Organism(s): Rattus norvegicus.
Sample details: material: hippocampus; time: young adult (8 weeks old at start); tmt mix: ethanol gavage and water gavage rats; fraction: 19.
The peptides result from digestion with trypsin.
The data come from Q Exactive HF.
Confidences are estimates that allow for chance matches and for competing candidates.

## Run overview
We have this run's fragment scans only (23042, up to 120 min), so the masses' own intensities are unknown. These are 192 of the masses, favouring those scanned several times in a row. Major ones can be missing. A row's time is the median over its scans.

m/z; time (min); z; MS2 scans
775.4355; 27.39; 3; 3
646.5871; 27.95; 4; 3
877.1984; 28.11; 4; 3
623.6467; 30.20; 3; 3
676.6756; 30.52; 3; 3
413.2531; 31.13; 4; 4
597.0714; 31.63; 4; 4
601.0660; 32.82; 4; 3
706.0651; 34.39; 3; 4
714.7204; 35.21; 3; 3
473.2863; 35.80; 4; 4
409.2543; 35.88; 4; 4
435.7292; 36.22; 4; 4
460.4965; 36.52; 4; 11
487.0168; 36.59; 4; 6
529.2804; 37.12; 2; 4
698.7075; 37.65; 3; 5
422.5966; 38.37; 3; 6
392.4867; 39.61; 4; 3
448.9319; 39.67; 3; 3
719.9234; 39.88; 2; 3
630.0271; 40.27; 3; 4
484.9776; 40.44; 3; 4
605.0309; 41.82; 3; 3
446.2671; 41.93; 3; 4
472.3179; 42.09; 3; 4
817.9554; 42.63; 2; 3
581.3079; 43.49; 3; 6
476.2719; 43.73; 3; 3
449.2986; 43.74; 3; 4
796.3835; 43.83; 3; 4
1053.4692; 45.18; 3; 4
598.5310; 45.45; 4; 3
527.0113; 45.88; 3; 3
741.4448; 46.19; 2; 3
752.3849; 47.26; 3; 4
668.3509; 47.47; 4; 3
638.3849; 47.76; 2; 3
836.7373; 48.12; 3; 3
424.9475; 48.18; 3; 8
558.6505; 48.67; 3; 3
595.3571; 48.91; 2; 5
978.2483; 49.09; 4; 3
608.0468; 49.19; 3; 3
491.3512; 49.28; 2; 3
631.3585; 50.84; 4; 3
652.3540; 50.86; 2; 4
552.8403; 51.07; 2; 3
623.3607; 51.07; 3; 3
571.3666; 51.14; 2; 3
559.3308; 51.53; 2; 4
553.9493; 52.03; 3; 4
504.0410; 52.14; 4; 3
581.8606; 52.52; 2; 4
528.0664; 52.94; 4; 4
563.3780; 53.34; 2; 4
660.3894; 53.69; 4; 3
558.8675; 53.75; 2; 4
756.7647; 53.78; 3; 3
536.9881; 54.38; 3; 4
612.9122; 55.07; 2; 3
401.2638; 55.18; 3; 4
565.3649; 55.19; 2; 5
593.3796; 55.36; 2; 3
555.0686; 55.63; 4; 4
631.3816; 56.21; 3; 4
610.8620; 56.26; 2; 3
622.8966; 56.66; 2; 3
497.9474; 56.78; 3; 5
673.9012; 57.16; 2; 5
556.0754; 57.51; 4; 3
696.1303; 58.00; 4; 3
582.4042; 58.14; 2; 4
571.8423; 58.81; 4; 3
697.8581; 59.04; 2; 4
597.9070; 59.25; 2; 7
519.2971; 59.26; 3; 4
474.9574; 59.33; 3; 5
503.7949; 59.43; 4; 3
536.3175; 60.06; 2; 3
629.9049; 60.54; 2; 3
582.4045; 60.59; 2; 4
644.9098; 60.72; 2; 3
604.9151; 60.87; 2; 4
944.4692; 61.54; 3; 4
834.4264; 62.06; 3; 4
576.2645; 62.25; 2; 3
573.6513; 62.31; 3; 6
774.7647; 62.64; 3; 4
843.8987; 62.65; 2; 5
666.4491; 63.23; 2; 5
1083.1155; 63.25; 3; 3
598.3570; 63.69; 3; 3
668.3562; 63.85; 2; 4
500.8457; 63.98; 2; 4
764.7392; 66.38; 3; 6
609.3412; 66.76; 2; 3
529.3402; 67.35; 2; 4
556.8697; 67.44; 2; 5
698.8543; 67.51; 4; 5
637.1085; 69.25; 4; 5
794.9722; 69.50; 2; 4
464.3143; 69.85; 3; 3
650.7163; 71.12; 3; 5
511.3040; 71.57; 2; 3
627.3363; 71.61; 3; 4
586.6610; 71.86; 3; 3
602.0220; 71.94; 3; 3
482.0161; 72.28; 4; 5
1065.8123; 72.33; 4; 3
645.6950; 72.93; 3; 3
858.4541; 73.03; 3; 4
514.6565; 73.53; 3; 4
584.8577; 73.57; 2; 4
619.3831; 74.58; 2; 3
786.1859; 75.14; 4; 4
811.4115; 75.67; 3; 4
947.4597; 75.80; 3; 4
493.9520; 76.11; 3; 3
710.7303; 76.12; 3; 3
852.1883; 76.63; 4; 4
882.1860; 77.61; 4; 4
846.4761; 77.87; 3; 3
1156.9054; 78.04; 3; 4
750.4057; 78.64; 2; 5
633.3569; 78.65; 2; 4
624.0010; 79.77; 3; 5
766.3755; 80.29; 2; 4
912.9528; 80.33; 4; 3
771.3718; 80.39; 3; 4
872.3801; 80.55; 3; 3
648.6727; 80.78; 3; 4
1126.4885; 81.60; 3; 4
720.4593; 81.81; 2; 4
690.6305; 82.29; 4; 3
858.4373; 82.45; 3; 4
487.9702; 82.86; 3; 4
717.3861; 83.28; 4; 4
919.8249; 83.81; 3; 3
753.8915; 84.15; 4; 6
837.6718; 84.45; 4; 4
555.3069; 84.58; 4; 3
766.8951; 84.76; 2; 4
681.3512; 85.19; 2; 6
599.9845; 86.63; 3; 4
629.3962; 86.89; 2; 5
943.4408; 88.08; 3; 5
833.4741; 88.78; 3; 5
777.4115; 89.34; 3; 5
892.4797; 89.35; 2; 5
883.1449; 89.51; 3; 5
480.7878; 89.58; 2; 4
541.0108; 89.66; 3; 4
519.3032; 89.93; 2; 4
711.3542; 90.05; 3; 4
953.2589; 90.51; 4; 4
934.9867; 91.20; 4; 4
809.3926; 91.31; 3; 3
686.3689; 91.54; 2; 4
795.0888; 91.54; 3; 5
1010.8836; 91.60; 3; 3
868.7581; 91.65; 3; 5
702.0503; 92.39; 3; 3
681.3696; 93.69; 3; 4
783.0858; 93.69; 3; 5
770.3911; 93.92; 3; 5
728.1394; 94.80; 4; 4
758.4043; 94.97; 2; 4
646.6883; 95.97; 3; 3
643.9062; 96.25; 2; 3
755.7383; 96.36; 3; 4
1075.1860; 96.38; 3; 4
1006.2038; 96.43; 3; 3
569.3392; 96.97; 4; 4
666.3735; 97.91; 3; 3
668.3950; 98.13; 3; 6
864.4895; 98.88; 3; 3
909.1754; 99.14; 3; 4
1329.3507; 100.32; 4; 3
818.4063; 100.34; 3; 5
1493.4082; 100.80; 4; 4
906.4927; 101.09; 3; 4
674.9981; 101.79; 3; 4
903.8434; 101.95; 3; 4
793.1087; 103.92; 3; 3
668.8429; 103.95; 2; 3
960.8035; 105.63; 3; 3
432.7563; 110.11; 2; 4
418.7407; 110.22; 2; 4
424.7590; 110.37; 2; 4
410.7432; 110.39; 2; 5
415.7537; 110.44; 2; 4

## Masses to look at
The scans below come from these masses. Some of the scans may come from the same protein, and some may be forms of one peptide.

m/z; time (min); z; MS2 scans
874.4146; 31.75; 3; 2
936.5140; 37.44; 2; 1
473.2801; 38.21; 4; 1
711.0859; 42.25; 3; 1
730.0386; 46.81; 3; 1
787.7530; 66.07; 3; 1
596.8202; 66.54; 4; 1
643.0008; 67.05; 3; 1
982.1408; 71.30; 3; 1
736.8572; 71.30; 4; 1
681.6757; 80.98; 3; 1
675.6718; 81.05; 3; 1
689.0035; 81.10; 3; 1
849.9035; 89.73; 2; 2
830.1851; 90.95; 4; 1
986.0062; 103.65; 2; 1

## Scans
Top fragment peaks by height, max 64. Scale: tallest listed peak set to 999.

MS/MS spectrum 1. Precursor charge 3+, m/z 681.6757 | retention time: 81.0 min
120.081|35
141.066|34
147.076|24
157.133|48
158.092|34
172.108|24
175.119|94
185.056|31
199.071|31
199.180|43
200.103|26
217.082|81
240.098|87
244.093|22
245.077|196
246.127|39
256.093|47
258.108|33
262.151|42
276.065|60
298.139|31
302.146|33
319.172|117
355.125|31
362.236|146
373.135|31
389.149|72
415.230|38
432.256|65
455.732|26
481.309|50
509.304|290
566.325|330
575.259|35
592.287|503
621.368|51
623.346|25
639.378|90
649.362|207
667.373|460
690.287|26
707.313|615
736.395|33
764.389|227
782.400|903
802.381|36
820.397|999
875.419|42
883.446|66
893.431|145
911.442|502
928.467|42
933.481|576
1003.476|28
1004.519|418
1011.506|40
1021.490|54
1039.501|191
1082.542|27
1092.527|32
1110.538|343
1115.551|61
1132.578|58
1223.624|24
Proposed sequence: [TMTpro]-GFGTDEQAIIDC[Carbamidomethyl]LGSR (confidence 0.99)
Protein: Annexin (Anxa11, F7FLB7)
Marked peaks:
120.081|35 immonium F
141.066|34 unassigned
147.076|24 unassigned
157.133|48 unassigned
158.092|34 y1-NH3
172.108|24 QA-CO internal
175.119|94 y1
185.056|31 unassigned
199.071|31 TD-H2O internal
199.180|43 unassigned
200.103|26 QA internal
217.082|81 TD internal
240.098|87 EQ-H2O internal
244.093|22 unassigned
245.077|196 DE internal
246.127|39 unassigned
256.093|47 unassigned
258.108|33 EQ internal
262.151|42 y2
276.065|60 DC[Carbamidomethyl] internal
298.139|31 unassigned
302.146|33 y3-NH3
319.172|117 y3
355.125|31 DEQ-H2O internal
362.236|146 b1
373.135|31 DEQ internal
389.149|72 IDC[Carbamidomethyl] internal
415.230|38 y4-NH3
432.256|65 y4
455.732|26 unassigned
481.309|50 a2
509.304|290 b2
566.325|330 b3
575.259|35 y5-NH3
592.287|503 y5
621.368|51 unassigned
623.346|25 unassigned
639.378|90 a4
649.362|207 b4-H2O
667.373|460 b4
690.287|26 y6-NH3
707.313|615 y6
736.395|33 unassigned
764.389|227 b5-H2O
782.400|903 b5
802.381|36 y7-H2O
820.397|999 y7
875.419|42 unassigned
883.446|66 a6
893.431|145 b6-H2O
911.442|502 b6
928.467|42 unassigned
933.481|576 y8
1003.476|28 unassigned
1004.519|418 y9
1011.506|40 a7
1021.490|54 b7-H2O
1039.501|191 b7
1082.542|27 a8
1092.527|32 b8-H2O
1110.538|343 b8
1115.551|61 y10-NH3
1132.578|58 y10
1223.624|24 b9

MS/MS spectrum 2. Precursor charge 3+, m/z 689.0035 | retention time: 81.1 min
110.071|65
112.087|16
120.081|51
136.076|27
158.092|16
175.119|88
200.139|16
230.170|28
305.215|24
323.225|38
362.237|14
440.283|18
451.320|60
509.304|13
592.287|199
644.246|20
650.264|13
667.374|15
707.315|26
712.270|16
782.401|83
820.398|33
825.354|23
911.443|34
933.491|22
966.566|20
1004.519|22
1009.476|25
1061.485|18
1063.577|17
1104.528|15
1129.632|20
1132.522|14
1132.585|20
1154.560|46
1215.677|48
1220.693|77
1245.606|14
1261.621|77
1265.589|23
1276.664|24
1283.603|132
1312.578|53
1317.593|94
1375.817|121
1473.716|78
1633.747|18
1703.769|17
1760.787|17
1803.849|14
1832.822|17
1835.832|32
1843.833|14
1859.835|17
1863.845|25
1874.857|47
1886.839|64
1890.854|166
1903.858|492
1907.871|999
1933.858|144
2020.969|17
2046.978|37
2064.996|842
Compared with scan 1, this peptide measures about 21.98 Da heavier. Shared peaks include scan 1's b5, y1, y5, y6, y7, y8, y9 and y10. Shifted by that mass: scan 1's b7 to 1061.485, b8 to 1132.522, b9 to 1245.606.
Proposed sequence: [TMTpro]-GFGTDEQAIIDC[Carbamidomethyl]LGSR plus a sodium ion in place of a proton (+21.982 Da), site not determined (confidence 0.90)
Protein: Annexin (Anxa11, F7FLB7)
Marked peaks:
110.071|65 unassigned
112.087|16 immonium R-NH3
120.081|51 immonium F
136.076|27 unassigned
158.092|16 y1-NH3
175.119|88 y1
200.139|16 unassigned
230.170|28 unassigned
305.215|24 tag ion
323.225|38 unassigned
362.237|14 b1
440.283|18 unassigned
451.320|60 unassigned
509.304|13 b2
592.287|199 y5
644.246|20 unassigned
650.264|13 unassigned
667.374|15 b4
707.315|26 y6
712.270|16 unassigned
782.401|83 b5
820.398|33 y7
825.354|23 unassigned
911.443|34 unassigned
933.491|22 y8
966.566|20 unassigned
1004.519|22 y9
1009.476|25 unassigned
1061.485|18 b7
1063.577|17 unassigned
1104.528|15 a8
1129.632|20 unassigned
1132.522|14 b8
1132.585|20 y10
1154.560|46 unassigned
1215.677|48 unassigned
1220.693|77 unassigned
1245.606|14 b9
1261.621|77 unassigned
1265.589|23 y11-H2O
1276.664|24 unassigned
1283.603|132 y11
1312.578|53 unassigned
1317.593|94 unassigned
1375.817|121 unassigned
1473.716|78 b11
1633.747|18 b12
1703.769|17 y15
1760.787|17 unassigned
1803.849|14 b14
1832.822|17 unassigned
1835.832|32 unassigned
1843.833|14 unassigned
1859.835|17 unassigned
1863.845|25 unassigned
1874.857|47 unassigned
1886.839|64 unassigned
1890.854|166 unassigned
1903.858|492 unassigned
1907.871|999 unassigned
1933.858|144 unassigned
2020.969|17 unassigned
2046.978|37 unassigned
2064.996|842 precursor

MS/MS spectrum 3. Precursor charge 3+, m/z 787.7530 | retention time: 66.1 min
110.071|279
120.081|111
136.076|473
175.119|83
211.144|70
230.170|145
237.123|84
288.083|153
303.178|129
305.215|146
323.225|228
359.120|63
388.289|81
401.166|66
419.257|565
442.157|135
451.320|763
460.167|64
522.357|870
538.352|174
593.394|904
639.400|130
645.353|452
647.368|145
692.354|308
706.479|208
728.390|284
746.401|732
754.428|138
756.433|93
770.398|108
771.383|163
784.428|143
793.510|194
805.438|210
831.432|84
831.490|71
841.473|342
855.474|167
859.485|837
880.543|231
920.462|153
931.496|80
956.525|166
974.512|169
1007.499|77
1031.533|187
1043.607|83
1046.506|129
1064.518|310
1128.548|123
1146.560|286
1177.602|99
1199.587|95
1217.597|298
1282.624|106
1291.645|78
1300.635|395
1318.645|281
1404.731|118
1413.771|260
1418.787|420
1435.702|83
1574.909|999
Proposed sequence: [TMTpro]-NPETLN[Deamidated]GDATYSSLAAK[TMTpro] (confidence 0.99)
Protein: Sorbin and SH3 domain-containing protein 2 (Sorbs2, O35413)
Marked peaks:
110.071|279 unassigned
120.081|111 unassigned
136.076|473 immonium Y
175.119|83 unassigned
211.144|70 unassigned
230.170|145 unassigned
237.123|84 unassigned
288.083|153 N[Deamidated]GD internal
303.178|129 unassigned
305.215|146 tag ion
323.225|228 unassigned
359.120|63 N[Deamidated]GDA internal
388.289|81 unassigned
401.166|66 LN[Deamidated]GD internal
419.257|565 b1
442.157|135 unassigned
451.320|763 y1
460.167|64 unassigned
522.357|870 y2
538.352|174 unassigned
593.394|904 y3
639.400|130 unassigned
645.353|452 b3
647.368|145 unassigned
692.354|308 unassigned
706.479|208 y4
728.390|284 b4-H2O
746.401|732 b4
754.428|138 unassigned
756.433|93 unassigned
770.398|108 unassigned
771.383|163 unassigned
784.428|143 unassigned
793.510|194 y5
805.438|210 unassigned
831.432|84 unassigned
831.490|71 a5
841.473|342 b5-H2O
855.474|167 unassigned
859.485|837 b5
880.543|231 y6
920.462|153 unassigned
931.496|80 unassigned
956.525|166 unassigned
974.512|169 b6
1007.499|77 unassigned
1031.533|187 b7
1043.607|83 y7
1046.506|129 unassigned
1064.518|310 unassigned
1128.548|123 b8-H2O
1146.560|286 b8
1177.602|99 unassigned
1199.587|95 b9-H2O
1217.597|298 b9
1282.624|106 unassigned
1291.645|78 unassigned
1300.635|395 b10-H2O
1318.645|281 b10
1404.731|118 unassigned
1413.771|260 unassigned
1418.787|420 unassigned
1435.702|83 unassigned
1574.909|999 unassigned

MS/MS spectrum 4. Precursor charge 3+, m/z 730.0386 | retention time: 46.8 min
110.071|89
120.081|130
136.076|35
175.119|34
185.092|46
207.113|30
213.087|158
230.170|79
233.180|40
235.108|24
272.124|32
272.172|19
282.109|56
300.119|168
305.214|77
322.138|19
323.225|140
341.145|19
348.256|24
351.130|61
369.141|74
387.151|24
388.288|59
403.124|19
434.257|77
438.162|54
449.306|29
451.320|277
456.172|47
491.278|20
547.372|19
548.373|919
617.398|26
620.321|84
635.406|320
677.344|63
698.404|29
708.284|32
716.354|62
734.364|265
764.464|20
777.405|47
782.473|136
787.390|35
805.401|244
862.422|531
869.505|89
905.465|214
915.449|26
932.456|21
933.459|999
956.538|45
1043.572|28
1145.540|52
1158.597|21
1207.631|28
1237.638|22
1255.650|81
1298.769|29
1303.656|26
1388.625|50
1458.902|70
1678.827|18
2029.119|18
Proposed sequence: [TMTpro]-EGEGGAGAPDSSSFSPK[TMTpro] (confidence 0.99)
Protein: Microtubule-associated protein 1A (Map1a, P34926)
Marked peaks:
110.071|89 unassigned
120.081|130 immonium F
136.076|35 unassigned
175.119|34 unassigned
185.092|46 SP internal
207.113|30 SF-CO internal
213.087|158 PD internal
230.170|79 unassigned
233.180|40 unassigned
235.108|24 SF internal
272.124|32 unassigned
272.172|19 unassigned
282.109|56 PDS-H2O internal
300.119|168 PDS internal
305.214|77 tag ion
322.138|19 SSF internal
323.225|140 unassigned
341.145|19 GAPD internal
348.256|24 unassigned
351.130|61 unassigned
369.141|74 unassigned
387.151|24 PDSS internal
388.288|59 unassigned
403.124|19 unassigned
434.257|77 b1
438.162|54 unassigned
449.306|29 unassigned
451.320|277 y1
456.172|47 unassigned
491.278|20 b2
547.372|19 unassigned
548.373|919 y2
617.398|26 y3-H2O
620.321|84 b3
635.406|320 y3
677.344|63 b4
698.404|29 unassigned
708.284|32 unassigned
716.354|62 b5-H2O
734.364|265 b5
764.464|20 y4-H2O
777.405|47 a6
782.473|136 y4
787.390|35 b6-H2O
805.401|244 b6
862.422|531 b7
869.505|89 y5
905.465|214 a8
915.449|26 b8-H2O
932.456|21 unassigned
933.459|999 b8
956.538|45 y6
1043.572|28 y7
1145.540|52 b10
1158.597|21 y8
1207.631|28 unassigned
1237.638|22 y9-H2O
1255.650|81 y9
1298.769|29 unassigned
1303.656|26 unassigned
1388.625|50 b13-H2O
1458.902|70 unassigned
1678.827|18 unassigned
2029.119|18 unassigned

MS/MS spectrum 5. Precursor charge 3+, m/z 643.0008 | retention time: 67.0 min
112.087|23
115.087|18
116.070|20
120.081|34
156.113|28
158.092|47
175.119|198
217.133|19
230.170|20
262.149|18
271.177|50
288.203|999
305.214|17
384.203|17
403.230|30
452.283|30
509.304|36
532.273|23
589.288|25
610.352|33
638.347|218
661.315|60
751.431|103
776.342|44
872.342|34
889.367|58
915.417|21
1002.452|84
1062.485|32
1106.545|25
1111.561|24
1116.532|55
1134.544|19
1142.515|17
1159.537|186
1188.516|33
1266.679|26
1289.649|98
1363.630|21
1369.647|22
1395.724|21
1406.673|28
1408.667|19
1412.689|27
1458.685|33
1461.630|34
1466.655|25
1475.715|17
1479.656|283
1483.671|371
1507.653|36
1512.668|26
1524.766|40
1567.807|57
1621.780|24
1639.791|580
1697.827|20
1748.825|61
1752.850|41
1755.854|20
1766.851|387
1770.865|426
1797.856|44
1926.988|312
Proposed sequence: [TMTpro]-FGEIPFRDEEDLR (confidence 0.99)
Protein: Dual specificity protein phosphatase 15 (Dusp15, B4F7B7)
Marked peaks:
112.087|23 immonium R-NH3
115.087|18 unassigned
116.070|20 unassigned
120.081|34 immonium F
156.113|28 unassigned
158.092|47 y1-NH3
175.119|198 y1
217.133|19 unassigned
230.170|20 unassigned
262.149|18 unassigned
271.177|50 y2-NH3
288.203|999 y2
305.214|17 tag ion
384.203|17 unassigned
403.230|30 y3
452.283|30 b1
509.304|36 b2
532.273|23 y4
589.288|25 unassigned
610.352|33 a3
638.347|218 b3
661.315|60 y5
751.431|103 b4
776.342|44 y6
872.342|34 unassigned
889.367|58 unassigned
915.417|21 y7-NH3
1002.452|84 unassigned
1062.485|32 y8-NH3
1106.545|25 unassigned
1111.561|24 unassigned
1116.532|55 unassigned
1134.544|19 unassigned
1142.515|17 unassigned
1159.537|186 y9-NH3
1188.516|33 unassigned
1266.679|26 b8
1289.649|98 y10
1363.630|21 unassigned
1369.647|22 unassigned
1395.724|21 b9
1406.673|28 unassigned
1408.667|19 unassigned
1412.689|27 unassigned
1458.685|33 y12-NH3
1461.630|34 unassigned
1466.655|25 unassigned
1475.715|17 y12
1479.656|283 unassigned
1483.671|371 unassigned
1507.653|36 unassigned
1512.668|26 unassigned
1524.766|40 b10
1567.807|57 unassigned
1621.780|24 b11-H2O
1639.791|580 b11
1697.827|20 unassigned
1748.825|61 unassigned
1752.850|41 unassigned
1755.854|20 unassigned
1766.851|387 unassigned
1770.865|426 unassigned
1797.856|44 unassigned
1926.988|312 precursor

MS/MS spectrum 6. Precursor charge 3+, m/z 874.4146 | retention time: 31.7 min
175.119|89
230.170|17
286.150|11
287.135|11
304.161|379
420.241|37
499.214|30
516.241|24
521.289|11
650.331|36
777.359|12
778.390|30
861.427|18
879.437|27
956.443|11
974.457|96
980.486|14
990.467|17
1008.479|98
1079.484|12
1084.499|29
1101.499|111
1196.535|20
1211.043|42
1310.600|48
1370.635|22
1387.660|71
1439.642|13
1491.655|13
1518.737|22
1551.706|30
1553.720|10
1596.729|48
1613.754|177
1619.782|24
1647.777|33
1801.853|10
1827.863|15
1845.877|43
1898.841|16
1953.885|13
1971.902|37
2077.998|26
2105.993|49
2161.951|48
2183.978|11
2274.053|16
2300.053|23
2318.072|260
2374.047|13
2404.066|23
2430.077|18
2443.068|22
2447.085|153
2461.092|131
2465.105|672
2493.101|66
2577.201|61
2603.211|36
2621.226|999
Proposed sequence: [TMTpro]-DTEQTEPEQREPTPYPDER (confidence 0.99)
Protein: Microtubule-associated protein 1A (Map1a, P34926)
Marked peaks:
175.119|89 y1
230.170|17 unassigned
286.150|11 y2-H2O
287.135|11 y2-NH3
304.161|379 y2
420.241|37 b1
499.214|30 y4-NH3
516.241|24 y4
521.289|11 b2
650.331|36 b3
777.359|12 unassigned
778.390|30 b4
861.427|18 b5-H2O
879.437|27 b5
956.443|11 y8-H2O
974.457|96 y8
980.486|14 a6
990.467|17 b6-H2O
1008.479|98 b6
1079.484|12 unassigned
1084.499|29 unassigned
1101.499|111 y18 2+
1196.535|20 unassigned
1211.043|42 unassigned
1310.600|48 unassigned
1370.635|22 y11-NH3
1387.660|71 y11
1439.642|13 unassigned
1491.655|13 unassigned
1518.737|22 b10
1551.706|30 unassigned
1553.720|10 unassigned
1596.729|48 y13-NH3
1613.754|177 y13
1619.782|24 a11
1647.777|33 b11
1801.853|10 unassigned
1827.863|15 b13-H2O
1845.877|43 b13
1898.841|16 unassigned
1953.885|13 y16-H2O
1971.902|37 y16
2077.998|26 a15
2105.993|49 b15
2161.951|48 unassigned
2183.978|11 y18-H2O
2274.053|16 unassigned
2300.053|23 b17-H2O
2318.072|260 b17
2374.047|13 unassigned
2404.066|23 unassigned
2430.077|18 b18-NH3
2443.068|22 unassigned
2447.085|153 unassigned
2461.092|131 unassigned
2465.105|672 unassigned
2493.101|66 unassigned
2577.201|61 unassigned
2603.211|36 unassigned
2621.226|999 precursor

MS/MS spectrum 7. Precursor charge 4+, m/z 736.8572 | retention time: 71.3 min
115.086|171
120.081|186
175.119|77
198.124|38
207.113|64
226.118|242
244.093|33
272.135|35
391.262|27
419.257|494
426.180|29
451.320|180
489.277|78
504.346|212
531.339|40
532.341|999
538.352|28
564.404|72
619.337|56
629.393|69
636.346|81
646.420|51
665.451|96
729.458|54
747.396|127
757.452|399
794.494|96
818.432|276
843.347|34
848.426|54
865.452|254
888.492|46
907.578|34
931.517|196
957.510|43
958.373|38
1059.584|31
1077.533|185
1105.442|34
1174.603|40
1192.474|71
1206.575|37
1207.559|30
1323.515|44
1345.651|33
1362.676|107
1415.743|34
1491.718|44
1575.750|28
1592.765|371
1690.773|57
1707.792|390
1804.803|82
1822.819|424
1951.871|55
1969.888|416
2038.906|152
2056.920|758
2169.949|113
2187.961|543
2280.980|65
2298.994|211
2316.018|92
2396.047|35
Proposed sequence: [TMTpro]-NIPQMSFDDTEREPDQTFSLNR (confidence 0.99)
Protein: PITH domain-containing protein 1 (Pithd1, A0A8I6AJ04)
Marked peaks:
115.086|171 unassigned
120.081|186 immonium F
175.119|77 y1
198.124|38 PQ-CO internal
207.113|64 unassigned
226.118|242 PQ internal
244.093|33 DQ internal
272.135|35 y2-NH3
391.262|27 a1
419.257|494 b1
426.180|29 unassigned
451.320|180 unassigned
489.277|78 y4
504.346|212 a2
531.339|40 unassigned
532.341|999 b2
538.352|28 unassigned
564.404|72 unassigned
619.337|56 unassigned
629.393|69 b3
636.346|81 y5
646.420|51 unassigned
665.451|96 unassigned
729.458|54 a4
747.396|127 unassigned
757.452|399 b4
794.494|96 unassigned
818.432|276 unassigned
843.347|34 unassigned
848.426|54 y7-NH3
865.452|254 y7
888.492|46 b5
907.578|34 unassigned
931.517|196 unassigned
957.510|43 b6-H2O
958.373|38 unassigned
1059.584|31 unassigned
1077.533|185 y9
1105.442|34 unassigned
1174.603|40 unassigned
1192.474|71 unassigned
1206.575|37 y10
1207.559|30 unassigned
1323.515|44 unassigned
1345.651|33 y11-NH3
1362.676|107 y11
1415.743|34 unassigned
1491.718|44 y12
1575.750|28 y13-NH3
1592.765|371 y13
1690.773|57 y14-NH3
1707.792|390 y14
1804.803|82 y15-H2O
1822.819|424 y15
1951.871|55 y16-H2O
1969.888|416 y16
2038.906|152 y17-H2O
2056.920|758 y17
2169.949|113 y18-H2O
2187.961|543 y18
2280.980|65 unassigned
2298.994|211 y19-NH3
2316.018|92 y19
2396.047|35 y20-NH3

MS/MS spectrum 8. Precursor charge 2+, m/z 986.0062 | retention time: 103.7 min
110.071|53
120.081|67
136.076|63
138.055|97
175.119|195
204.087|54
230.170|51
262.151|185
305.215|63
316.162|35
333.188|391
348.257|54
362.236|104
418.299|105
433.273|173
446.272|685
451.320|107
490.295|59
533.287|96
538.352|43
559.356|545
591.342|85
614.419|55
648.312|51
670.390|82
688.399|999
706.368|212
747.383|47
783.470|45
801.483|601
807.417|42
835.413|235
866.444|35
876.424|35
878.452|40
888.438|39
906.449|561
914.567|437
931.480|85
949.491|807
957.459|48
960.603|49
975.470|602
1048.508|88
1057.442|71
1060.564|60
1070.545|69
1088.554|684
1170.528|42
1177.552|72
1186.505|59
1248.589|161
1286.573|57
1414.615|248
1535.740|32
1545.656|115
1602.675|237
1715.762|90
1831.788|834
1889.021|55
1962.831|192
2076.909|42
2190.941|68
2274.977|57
Proposed sequence: [TMTpro]-GAGTDEAC[Trioxidation]LIEILASR (confidence 0.90)
Protein: Annexin (Anxa11, F7FLB7)
Marked peaks:
110.071|53 unassigned
120.081|67 unassigned
136.076|63 unassigned
138.055|97 unassigned
175.119|195 y1
204.087|54 unassigned
230.170|51 unassigned
262.151|185 y2
305.215|63 tag ion
316.162|35 y3-NH3
333.188|391 y3
348.257|54 unassigned
362.236|104 b1
418.299|105 unassigned
433.273|173 b2
446.272|685 y4
451.320|107 unassigned
490.295|59 b3
533.287|96 y9 2+
538.352|43 unassigned
559.356|545 y5
591.342|85 b4
614.419|55 unassigned
648.312|51 unassigned
670.390|82 y6-H2O
688.399|999 y6
706.368|212 b5
747.383|47 unassigned
783.470|45 y7-H2O
801.483|601 y7
807.417|42 a6
835.413|235 b6
866.444|35 unassigned
876.424|35 unassigned
878.452|40 a7
888.438|39 b7-H2O
906.449|561 b7
914.567|437 y8
931.480|85 unassigned
949.491|807 unassigned
957.459|48 unassigned
960.603|49 unassigned
975.470|602 unassigned
1048.508|88 unassigned
1057.442|71 b8
1060.564|60 unassigned
1070.545|69 unassigned
1088.554|684 unassigned
1170.528|42 b9
1177.552|72 unassigned
1186.505|59 unassigned
1248.589|161 unassigned
1286.573|57 unassigned
1414.615|248 unassigned
1535.740|32 unassigned
1545.656|115 unassigned
1602.675|237 unassigned
1715.762|90 unassigned
1831.788|834 unassigned
1889.021|55 unassigned
1962.831|192 unassigned
2076.909|42 unassigned
2190.941|68 unassigned
2274.977|57 unassigned

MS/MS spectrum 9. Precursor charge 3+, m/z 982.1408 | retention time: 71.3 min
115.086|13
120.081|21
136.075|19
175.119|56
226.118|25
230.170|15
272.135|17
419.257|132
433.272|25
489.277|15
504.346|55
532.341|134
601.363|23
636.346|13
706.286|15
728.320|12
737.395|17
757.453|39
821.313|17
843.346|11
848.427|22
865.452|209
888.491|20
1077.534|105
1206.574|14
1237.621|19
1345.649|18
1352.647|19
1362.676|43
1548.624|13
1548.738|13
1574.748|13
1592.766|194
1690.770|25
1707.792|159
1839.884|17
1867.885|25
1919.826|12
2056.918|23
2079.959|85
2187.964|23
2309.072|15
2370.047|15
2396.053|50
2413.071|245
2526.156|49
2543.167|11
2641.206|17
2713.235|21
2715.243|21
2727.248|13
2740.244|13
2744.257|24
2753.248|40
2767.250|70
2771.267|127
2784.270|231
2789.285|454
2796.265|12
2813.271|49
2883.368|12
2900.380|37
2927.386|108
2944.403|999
Same neutral mass as scan 7, at another charge and at about the same time. Shared peaks include that scan's y7, y9, y10, y11, y13, y14, y17 and y18.
Proposed sequence: [TMTpro]-NIPQMSFDDTEREPDQTFSLNR (confidence 0.99)
Protein: PITH domain-containing protein 1 (Pithd1, A0A8I6AJ04)
Marked peaks:
115.086|13 unassigned
120.081|21 immonium F
136.075|19 unassigned
175.119|56 y1
226.118|25 PQ internal
230.170|15 unassigned
272.135|17 y2-NH3
419.257|132 b1
433.272|25 unassigned
489.277|15 y4
504.346|55 a2
532.341|134 b2
601.363|23 unassigned
636.346|13 y5
706.286|15 PQMSFD internal
728.320|12 unassigned
737.395|17 y6
757.453|39 b4
821.313|17 unassigned
843.346|11 unassigned
848.427|22 y7-NH3
865.452|209 y7
888.491|20 b5
1077.534|105 y9
1206.574|14 y10
1237.621|19 b8
1345.649|18 y11-NH3
1352.647|19 b9
1362.676|43 y11
1548.624|13 unassigned
1548.738|13 unassigned
1574.748|13 y13-H2O
1592.766|194 y13
1690.770|25 y14-NH3
1707.792|159 y14
1839.884|17 a13
1867.885|25 b13
1919.826|12 unassigned
2056.918|23 y17
2079.959|85 b15
2187.964|23 y18
2309.072|15 b17
2370.047|15 unassigned
2396.053|50 y20-NH3
2413.071|245 y20
2526.156|49 y21
2543.167|11 b19
2641.206|17 unassigned
2713.235|21 unassigned
2715.243|21 unassigned
2727.248|13 unassigned
2740.244|13 unassigned
2744.257|24 unassigned
2753.248|40 b21-NH3
2767.250|70 unassigned
2771.267|127 unassigned
2784.270|231 unassigned
2789.285|454 unassigned
2796.265|12 unassigned
2813.271|49 unassigned
2883.368|12 unassigned
2900.380|37 unassigned
2927.386|108 unassigned
2944.403|999 precursor

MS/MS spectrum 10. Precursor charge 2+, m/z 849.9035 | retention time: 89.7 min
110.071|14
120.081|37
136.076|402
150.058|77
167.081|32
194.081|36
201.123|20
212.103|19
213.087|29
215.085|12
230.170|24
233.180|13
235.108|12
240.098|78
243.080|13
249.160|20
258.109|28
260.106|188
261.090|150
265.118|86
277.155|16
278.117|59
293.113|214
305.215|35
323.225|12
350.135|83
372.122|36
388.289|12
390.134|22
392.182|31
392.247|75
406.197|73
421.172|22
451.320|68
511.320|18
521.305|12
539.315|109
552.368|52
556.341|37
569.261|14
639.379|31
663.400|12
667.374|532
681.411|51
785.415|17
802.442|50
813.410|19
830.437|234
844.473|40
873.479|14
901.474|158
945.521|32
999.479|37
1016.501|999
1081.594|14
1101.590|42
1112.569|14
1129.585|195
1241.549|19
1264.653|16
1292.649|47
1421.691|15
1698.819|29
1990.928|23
Proposed sequence: [TMTpro]-SFQYADIYEQM (confidence 0.99)
Protein: Microtubule-associated protein 1A (Map1a, P34926)
Marked peaks:
110.071|14 unassigned
120.081|37 immonium F
136.076|402 immonium Y
150.058|77 y1
167.081|32 unassigned
194.081|36 unassigned
201.123|20 unassigned
212.103|19 unassigned
213.087|29 unassigned
215.085|12 unassigned
230.170|24 unassigned
233.180|13 unassigned
235.108|12 YA internal
240.098|78 EQ-H2O internal
243.080|13 unassigned
249.160|20 IY-CO internal
258.109|28 EQ internal
260.106|188 y2-H2O
261.090|150 y2-NH3
265.118|86 YE-CO internal
277.155|16 IY internal
278.117|59 y2
293.113|214 YE internal
305.215|35 tag ion
323.225|12 unassigned
350.135|83 YAD internal
372.122|36 unassigned
388.289|12 unassigned
390.134|22 y3-NH3
392.182|31 DIY internal
392.247|75 b1
406.197|73 IYE internal
421.172|22 YEQ internal
451.320|68 unassigned
511.320|18 a2
521.305|12 b2-H2O
539.315|109 b2
552.368|52 unassigned
556.341|37 unassigned
569.261|14 unassigned
639.379|31 a3
663.400|12 unassigned
667.374|532 b3
681.411|51 unassigned
785.415|17 unassigned
802.442|50 a4
813.410|19 b4-NH3
830.437|234 b4
844.473|40 unassigned
873.479|14 a5
901.474|158 b5
945.521|32 unassigned
999.479|37 b6-NH3
1016.501|999 b6
1081.594|14 unassigned
1101.590|42 a7
1112.569|14 unassigned
1129.585|195 b7
1241.549|19 unassigned
1264.653|16 a8
1292.649|47 b8
1421.691|15 b9
1698.819|29 unassigned
1990.928|23 unassigned

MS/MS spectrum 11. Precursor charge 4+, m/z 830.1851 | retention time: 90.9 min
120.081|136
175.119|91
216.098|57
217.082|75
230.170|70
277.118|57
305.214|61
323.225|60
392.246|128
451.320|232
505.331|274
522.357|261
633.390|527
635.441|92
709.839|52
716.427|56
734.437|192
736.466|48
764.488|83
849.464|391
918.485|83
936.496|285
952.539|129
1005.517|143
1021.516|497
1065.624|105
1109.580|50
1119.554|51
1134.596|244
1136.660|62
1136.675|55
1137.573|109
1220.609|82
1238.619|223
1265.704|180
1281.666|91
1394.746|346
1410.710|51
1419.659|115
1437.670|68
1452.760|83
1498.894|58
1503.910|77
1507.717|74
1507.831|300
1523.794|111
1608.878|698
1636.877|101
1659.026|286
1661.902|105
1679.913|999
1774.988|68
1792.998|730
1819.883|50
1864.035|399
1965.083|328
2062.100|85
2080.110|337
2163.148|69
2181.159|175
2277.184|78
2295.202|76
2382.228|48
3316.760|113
Proposed sequence: [TMTpro]-SLQTDSSNTDTALATLEEALSEK[TMTpro]ER (confidence 0.99)
Protein: ERC protein 2 (Erc2, Q8K3M6)
Marked peaks:
120.081|136 unassigned
175.119|91 y1
216.098|57 NT internal
217.082|75 TD internal
230.170|70 unassigned
277.118|57 unassigned
305.214|61 tag ion
323.225|60 unassigned
392.246|128 b1
451.320|232 unassigned
505.331|274 b2
522.357|261 unassigned
633.390|527 b3
635.441|92 unassigned
709.839|52 unassigned
716.427|56 b4-H2O
734.437|192 b4
736.466|48 y3
764.488|83 unassigned
849.464|391 b5
918.485|83 b6-H2O
936.496|285 b6
952.539|129 y5
1005.517|143 b7-H2O
1021.516|497 unassigned
1065.624|105 y6
1109.580|50 a8
1119.554|51 b8-H2O
1134.596|244 unassigned
1136.660|62 y7
1136.675|55 unassigned
1137.573|109 b8
1220.609|82 b9-H2O
1238.619|223 b9
1265.704|180 y8
1281.666|91 unassigned
1394.746|346 y9
1410.710|51 unassigned
1419.659|115 unassigned
1437.670|68 b11-NH3
1452.760|83 unassigned
1498.894|58 unassigned
1503.910|77 unassigned
1507.717|74 b12-H2O
1507.831|300 y10
1523.794|111 unassigned
1608.878|698 y11
1636.877|101 unassigned
1659.026|286 unassigned
1661.902|105 y12-H2O
1679.913|999 y12
1774.988|68 y13-H2O
1792.998|730 y13
1819.883|50 unassigned
1864.035|399 y14
1965.083|328 y15
2062.100|85 y16-H2O
2080.110|337 y16
2163.148|69 y17-H2O
2181.159|175 y17
2277.184|78 y18-H2O
2295.202|76 y18
2382.228|48 y19
3316.760|113 unassigned

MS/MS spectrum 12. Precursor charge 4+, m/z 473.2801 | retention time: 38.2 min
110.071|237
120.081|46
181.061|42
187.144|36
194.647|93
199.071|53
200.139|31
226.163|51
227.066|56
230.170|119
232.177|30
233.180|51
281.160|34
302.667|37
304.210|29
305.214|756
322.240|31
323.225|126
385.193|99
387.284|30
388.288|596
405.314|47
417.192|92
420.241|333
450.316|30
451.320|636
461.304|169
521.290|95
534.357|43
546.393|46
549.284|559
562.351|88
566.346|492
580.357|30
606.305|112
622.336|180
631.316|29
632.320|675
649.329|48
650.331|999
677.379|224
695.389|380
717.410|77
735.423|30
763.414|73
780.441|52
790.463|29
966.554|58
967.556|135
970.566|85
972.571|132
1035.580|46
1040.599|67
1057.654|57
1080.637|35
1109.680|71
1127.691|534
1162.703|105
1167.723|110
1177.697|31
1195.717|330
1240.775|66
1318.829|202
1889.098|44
Proposed sequence: [TMTpro]-DETLK[TMTpro]EDK[TMTpro] (confidence 0.99)
Protein: Microtubule-associated protein 1A (Map1a, P34926)
Marked peaks:
110.071|237 unassigned
120.081|46 unassigned
181.061|42 unassigned
187.144|36 unassigned
194.647|93 unassigned
199.071|53 unassigned
200.139|31 unassigned
226.163|51 y1 2+
227.066|56 unassigned
230.170|119 unassigned
232.177|30 unassigned
233.180|51 unassigned
281.160|34 unassigned
302.667|37 unassigned
304.210|29 unassigned
305.214|756 tag ion
322.240|31 unassigned
323.225|126 unassigned
385.193|99 unassigned
387.284|30 unassigned
388.288|596 unassigned
405.314|47 unassigned
417.192|92 unassigned
420.241|333 b1
450.316|30 unassigned
451.320|636 y1
461.304|169 unassigned
521.290|95 a2
534.357|43 K[TMTpro]E-CO internal
546.393|46 LK[TMTpro] internal
549.284|559 b2
562.351|88 K[TMTpro]E internal
566.346|492 y2
580.357|30 unassigned
606.305|112 unassigned
622.336|180 a3
631.316|29 unassigned
632.320|675 b3-H2O
649.329|48 unassigned
650.331|999 b3
677.379|224 y3-H2O
695.389|380 y3
717.410|77 unassigned
735.423|30 a4
763.414|73 b4
780.441|52 unassigned
790.463|29 LK[TMTpro]ED internal
966.554|58 unassigned
967.556|135 unassigned
970.566|85 unassigned
972.571|132 unassigned
1035.580|46 unassigned
1040.599|67 unassigned
1057.654|57 unassigned
1080.637|35 unassigned
1109.680|71 y4-H2O
1127.691|534 y4
1162.703|105 unassigned
1167.723|110 a5
1177.697|31 b5-H2O
1195.717|330 b5
1240.775|66 y5
1318.829|202 unassigned
1889.098|44 unassigned

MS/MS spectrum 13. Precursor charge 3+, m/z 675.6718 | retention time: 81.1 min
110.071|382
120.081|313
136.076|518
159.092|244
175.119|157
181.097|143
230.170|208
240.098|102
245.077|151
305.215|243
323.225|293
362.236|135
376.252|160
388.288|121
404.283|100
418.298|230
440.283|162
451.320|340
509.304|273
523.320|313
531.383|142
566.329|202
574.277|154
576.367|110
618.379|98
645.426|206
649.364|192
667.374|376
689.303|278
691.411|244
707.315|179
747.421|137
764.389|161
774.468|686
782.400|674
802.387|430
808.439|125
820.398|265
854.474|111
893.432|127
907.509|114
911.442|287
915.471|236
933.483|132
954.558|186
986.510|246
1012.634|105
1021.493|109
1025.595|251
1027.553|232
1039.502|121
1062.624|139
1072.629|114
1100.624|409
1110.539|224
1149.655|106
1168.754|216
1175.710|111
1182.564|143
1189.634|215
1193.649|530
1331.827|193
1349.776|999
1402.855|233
Proposed sequence: no reliable match

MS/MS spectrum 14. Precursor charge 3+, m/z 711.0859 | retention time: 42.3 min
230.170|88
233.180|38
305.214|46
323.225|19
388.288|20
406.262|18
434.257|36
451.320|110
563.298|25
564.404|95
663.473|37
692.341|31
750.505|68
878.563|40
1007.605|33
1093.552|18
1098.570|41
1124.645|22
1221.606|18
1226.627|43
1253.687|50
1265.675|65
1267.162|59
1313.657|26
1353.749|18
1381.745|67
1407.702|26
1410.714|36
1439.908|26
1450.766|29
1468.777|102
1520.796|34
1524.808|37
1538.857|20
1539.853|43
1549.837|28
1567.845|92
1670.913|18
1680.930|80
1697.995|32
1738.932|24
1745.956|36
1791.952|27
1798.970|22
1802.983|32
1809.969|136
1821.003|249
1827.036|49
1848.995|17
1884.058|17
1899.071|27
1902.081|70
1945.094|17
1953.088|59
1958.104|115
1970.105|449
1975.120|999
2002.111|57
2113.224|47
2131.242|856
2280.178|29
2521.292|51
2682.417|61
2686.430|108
Proposed sequence: [TMTpro]-EEEK[TMTpro]EQSVLK[TMTpro] (confidence 0.99)
Protein: Regulating synaptic membrane exocytosis protein 2 (Rims2, Q9JIS1)
Marked peaks:
230.170|88 unassigned
233.180|38 unassigned
305.214|46 tag ion
323.225|19 unassigned
388.288|20 unassigned
406.262|18 a1
434.257|36 b1
451.320|110 y1
563.298|25 b2
564.404|95 y2
663.473|37 y3
692.341|31 b3
750.505|68 y4
878.563|40 y5
1007.605|33 y6
1093.552|18 unassigned
1098.570|41 unassigned
1124.645|22 b4
1221.606|18 unassigned
1226.627|43 unassigned
1253.687|50 b5
1265.675|65 unassigned
1267.162|59 unassigned
1313.657|26 unassigned
1353.749|18 a6
1381.745|67 b6
1407.702|26 unassigned
1410.714|36 unassigned
1439.908|26 y7
1450.766|29 b7-H2O
1468.777|102 b7
1520.796|34 unassigned
1524.808|37 unassigned
1538.857|20 unassigned
1539.853|43 a8
1549.837|28 b8-H2O
1567.845|92 b8
1670.913|18 unassigned
1680.930|80 b9
1697.995|32 y9
1738.932|24 unassigned
1745.956|36 unassigned
1791.952|27 unassigned
1798.970|22 unassigned
1802.983|32 unassigned
1809.969|136 unassigned
1821.003|249 unassigned
1827.036|49 unassigned
1848.995|17 unassigned
1884.058|17 unassigned
1899.071|27 unassigned
1902.081|70 unassigned
1945.094|17 unassigned
1953.088|59 unassigned
1958.104|115 unassigned
1970.105|449 unassigned
1975.120|999 unassigned
2002.111|57 unassigned
2113.224|47 unassigned
2131.242|856 precursor
2280.178|29 unassigned
2521.292|51 unassigned
2682.417|61 unassigned
2686.430|108 unassigned

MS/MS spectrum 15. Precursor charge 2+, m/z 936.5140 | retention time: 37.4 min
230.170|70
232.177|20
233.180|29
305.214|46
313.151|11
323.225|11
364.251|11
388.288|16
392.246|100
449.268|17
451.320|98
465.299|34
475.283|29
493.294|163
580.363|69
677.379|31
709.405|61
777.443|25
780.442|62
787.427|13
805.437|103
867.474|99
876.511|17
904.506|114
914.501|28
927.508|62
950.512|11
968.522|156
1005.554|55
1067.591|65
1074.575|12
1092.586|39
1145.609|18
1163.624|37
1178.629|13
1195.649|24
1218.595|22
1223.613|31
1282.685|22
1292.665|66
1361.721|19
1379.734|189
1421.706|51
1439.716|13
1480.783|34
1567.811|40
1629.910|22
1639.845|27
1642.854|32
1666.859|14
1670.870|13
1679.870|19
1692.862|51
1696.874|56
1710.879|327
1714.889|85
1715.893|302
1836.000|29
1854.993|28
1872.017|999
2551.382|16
Proposed sequence: [TMTpro]-STPSQVTSAEEK[TMTpro] (confidence 0.99)
Protein: Microtubule-associated protein 1A (Map1a, P34926)
Marked peaks:
230.170|70 unassigned
232.177|20 unassigned
233.180|29 unassigned
305.214|46 tag ion
313.151|11 PSQ internal
323.225|11 unassigned
364.251|11 a1
388.288|16 unassigned
392.246|100 b1
449.268|17 unassigned
451.320|98 y1
465.299|34 a2
475.283|29 b2-H2O
493.294|163 b2
580.363|69 y2
677.379|31 b4
709.405|61 y3
777.443|25 a5
780.442|62 y4
787.427|13 b5-H2O
805.437|103 b5
867.474|99 y5
876.511|17 a6
904.506|114 b6
914.501|28 unassigned
927.508|62 precursor-H2O 2+
950.512|11 y6-H2O
968.522|156 y6
1005.554|55 b7
1067.591|65 y7
1074.575|12 b8-H2O
1092.586|39 b8
1145.609|18 b9-H2O
1163.624|37 b9
1178.629|13 y8-NH3
1195.649|24 y8
1218.595|22 unassigned
1223.613|31 unassigned
1282.685|22 y9
1292.665|66 b10
1361.721|19 y10-H2O
1379.734|189 y10
1421.706|51 b11
1439.716|13 unassigned
1480.783|34 y11
1567.811|40 unassigned
1629.910|22 unassigned
1639.845|27 unassigned
1642.854|32 unassigned
1666.859|14 unassigned
1670.870|13 unassigned
1679.870|19 unassigned
1692.862|51 unassigned
1696.874|56 unassigned
1710.879|327 unassigned
1714.889|85 unassigned
1715.893|302 unassigned
1836.000|29 unassigned
1854.993|28 unassigned
1872.017|999 precursor
2551.382|16 unassigned

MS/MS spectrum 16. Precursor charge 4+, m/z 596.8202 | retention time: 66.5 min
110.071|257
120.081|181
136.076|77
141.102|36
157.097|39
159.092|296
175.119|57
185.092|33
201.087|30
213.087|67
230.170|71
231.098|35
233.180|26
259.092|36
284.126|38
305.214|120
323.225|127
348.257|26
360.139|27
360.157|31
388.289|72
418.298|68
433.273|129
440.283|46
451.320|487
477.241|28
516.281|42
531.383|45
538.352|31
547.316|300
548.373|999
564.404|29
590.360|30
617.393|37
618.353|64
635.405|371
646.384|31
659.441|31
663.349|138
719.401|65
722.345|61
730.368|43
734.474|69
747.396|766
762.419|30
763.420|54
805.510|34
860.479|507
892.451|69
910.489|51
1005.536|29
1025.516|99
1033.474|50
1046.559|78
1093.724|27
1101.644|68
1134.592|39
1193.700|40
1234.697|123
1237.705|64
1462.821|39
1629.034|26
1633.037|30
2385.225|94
Proposed sequence: [TMTpro]-QNAEIWSSTEEAVSPK[TMTpro] (confidence 0.99)
Protein: Sorbin and SH3 domain-containing protein 2 (Sorbs2, O35413)
Marked peaks:
110.071|257 unassigned
120.081|181 unassigned
136.076|77 unassigned
141.102|36 unassigned
157.097|39 SP-CO internal
159.092|296 immonium W
175.119|57 unassigned
185.092|33 SP internal
201.087|30 AE internal
213.087|67 TE-H2O internal
230.170|71 unassigned
231.098|35 TE internal
233.180|26 unassigned
259.092|36 EE internal
284.126|38 unassigned
305.214|120 tag ion
323.225|127 unassigned
348.257|26 unassigned
360.139|27 TEE internal
360.157|31 unassigned
388.289|72 unassigned
418.298|68 unassigned
433.273|129 b1
440.283|46 unassigned
451.320|487 y1
477.241|28 unassigned
516.281|42 unassigned
531.383|45 unassigned
538.352|31 unassigned
547.316|300 b2
548.373|999 y2
564.404|29 unassigned
590.360|30 a3
617.393|37 y3-H2O
618.353|64 b3
635.405|371 y3
646.384|31 unassigned
659.441|31 unassigned
663.349|138 unassigned
719.401|65 a4
722.345|61 unassigned
730.368|43 b4-NH3
734.474|69 y4
747.396|766 b4
762.419|30 unassigned
763.420|54 unassigned
805.510|34 y5
860.479|507 b5
892.451|69 unassigned
910.489|51 unassigned
1005.536|29 unassigned
1025.516|99 unassigned
1033.474|50 unassigned
1046.559|78 b6
1093.724|27 unassigned
1101.644|68 unassigned
1134.592|39 unassigned
1193.700|40 unassigned
1234.697|123 unassigned
1237.705|64 unassigned
1462.821|39 unassigned
1629.034|26 unassigned
1633.037|30 unassigned
2385.225|94 unassigned

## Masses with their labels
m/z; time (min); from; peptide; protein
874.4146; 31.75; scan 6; [TMTpro]-DTEQTEPEQREPTPYPDER; Map1a
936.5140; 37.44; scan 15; [TMTpro]-STPSQVTSAEEK[TMTpro]; Map1a
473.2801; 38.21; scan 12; [TMTpro]-DETLK[TMTpro]EDK[TMTpro]; Map1a
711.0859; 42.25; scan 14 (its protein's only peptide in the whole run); [TMTpro]-EEEK[TMTpro]EQSVLK[TMTpro]; Rims2 (rests on one peptide)
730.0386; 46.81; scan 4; [TMTpro]-EGEGGAGAPDSSSFSPK[TMTpro]; Map1a
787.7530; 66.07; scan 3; [TMTpro]-NPETLN[Deamidated]GDATYSSLAAK[TMTpro]; Sorbs2
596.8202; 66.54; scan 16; [TMTpro]-QNAEIWSSTEEAVSPK[TMTpro]; Sorbs2
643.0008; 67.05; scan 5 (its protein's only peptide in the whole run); [TMTpro]-FGEIPFRDEEDLR; Dusp15 (rests on one peptide)
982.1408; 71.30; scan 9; [TMTpro]-NIPQMSFDDTEREPDQTFSLNR; Pithd1
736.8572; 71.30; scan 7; [TMTpro]-NIPQMSFDDTEREPDQTFSLNR; Pithd1
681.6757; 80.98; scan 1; [TMTpro]-GFGTDEQAIIDC[Carbamidomethyl]LGSR; Anxa11
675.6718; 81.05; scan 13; unknown; -
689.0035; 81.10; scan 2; [TMTpro]-GFGTDEQAIIDC[Carbamidomethyl]LGSR, carrying a sodium ion in place of a proton (+21.982 Da) at an undetermined site; Anxa11
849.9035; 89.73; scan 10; [TMTpro]-SFQYADIYEQM; Map1a
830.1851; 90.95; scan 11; [TMTpro]-SLQTDSSNTDTALATLEEALSEK[TMTpro]ER; Erc2
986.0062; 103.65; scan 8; [TMTpro]-GAGTDEAC[Trioxidation]LIEILASR; Anxa11

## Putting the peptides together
- Scans 1, 2 and 8: 2 peptides of Annexin (Anxa11, F7FLB7). These scans cover residues 316-331 and 388-403 of its 606 residues.
- Scans 3 and 16: 2 peptides of Sorbin and SH3 domain-containing protein 2 (Sorbs2, O35413). These scans cover residues 52-68 and 458-473 of its 1196 residues.
- Scans 4, 6, 10, 12 and 15: 5 peptides of Microtubule-associated protein 1A (Map1a, P34926). These scans cover residues 1536-1543, 1883-1899, 1911-1940 and 2620-2631 of its 2774 residues.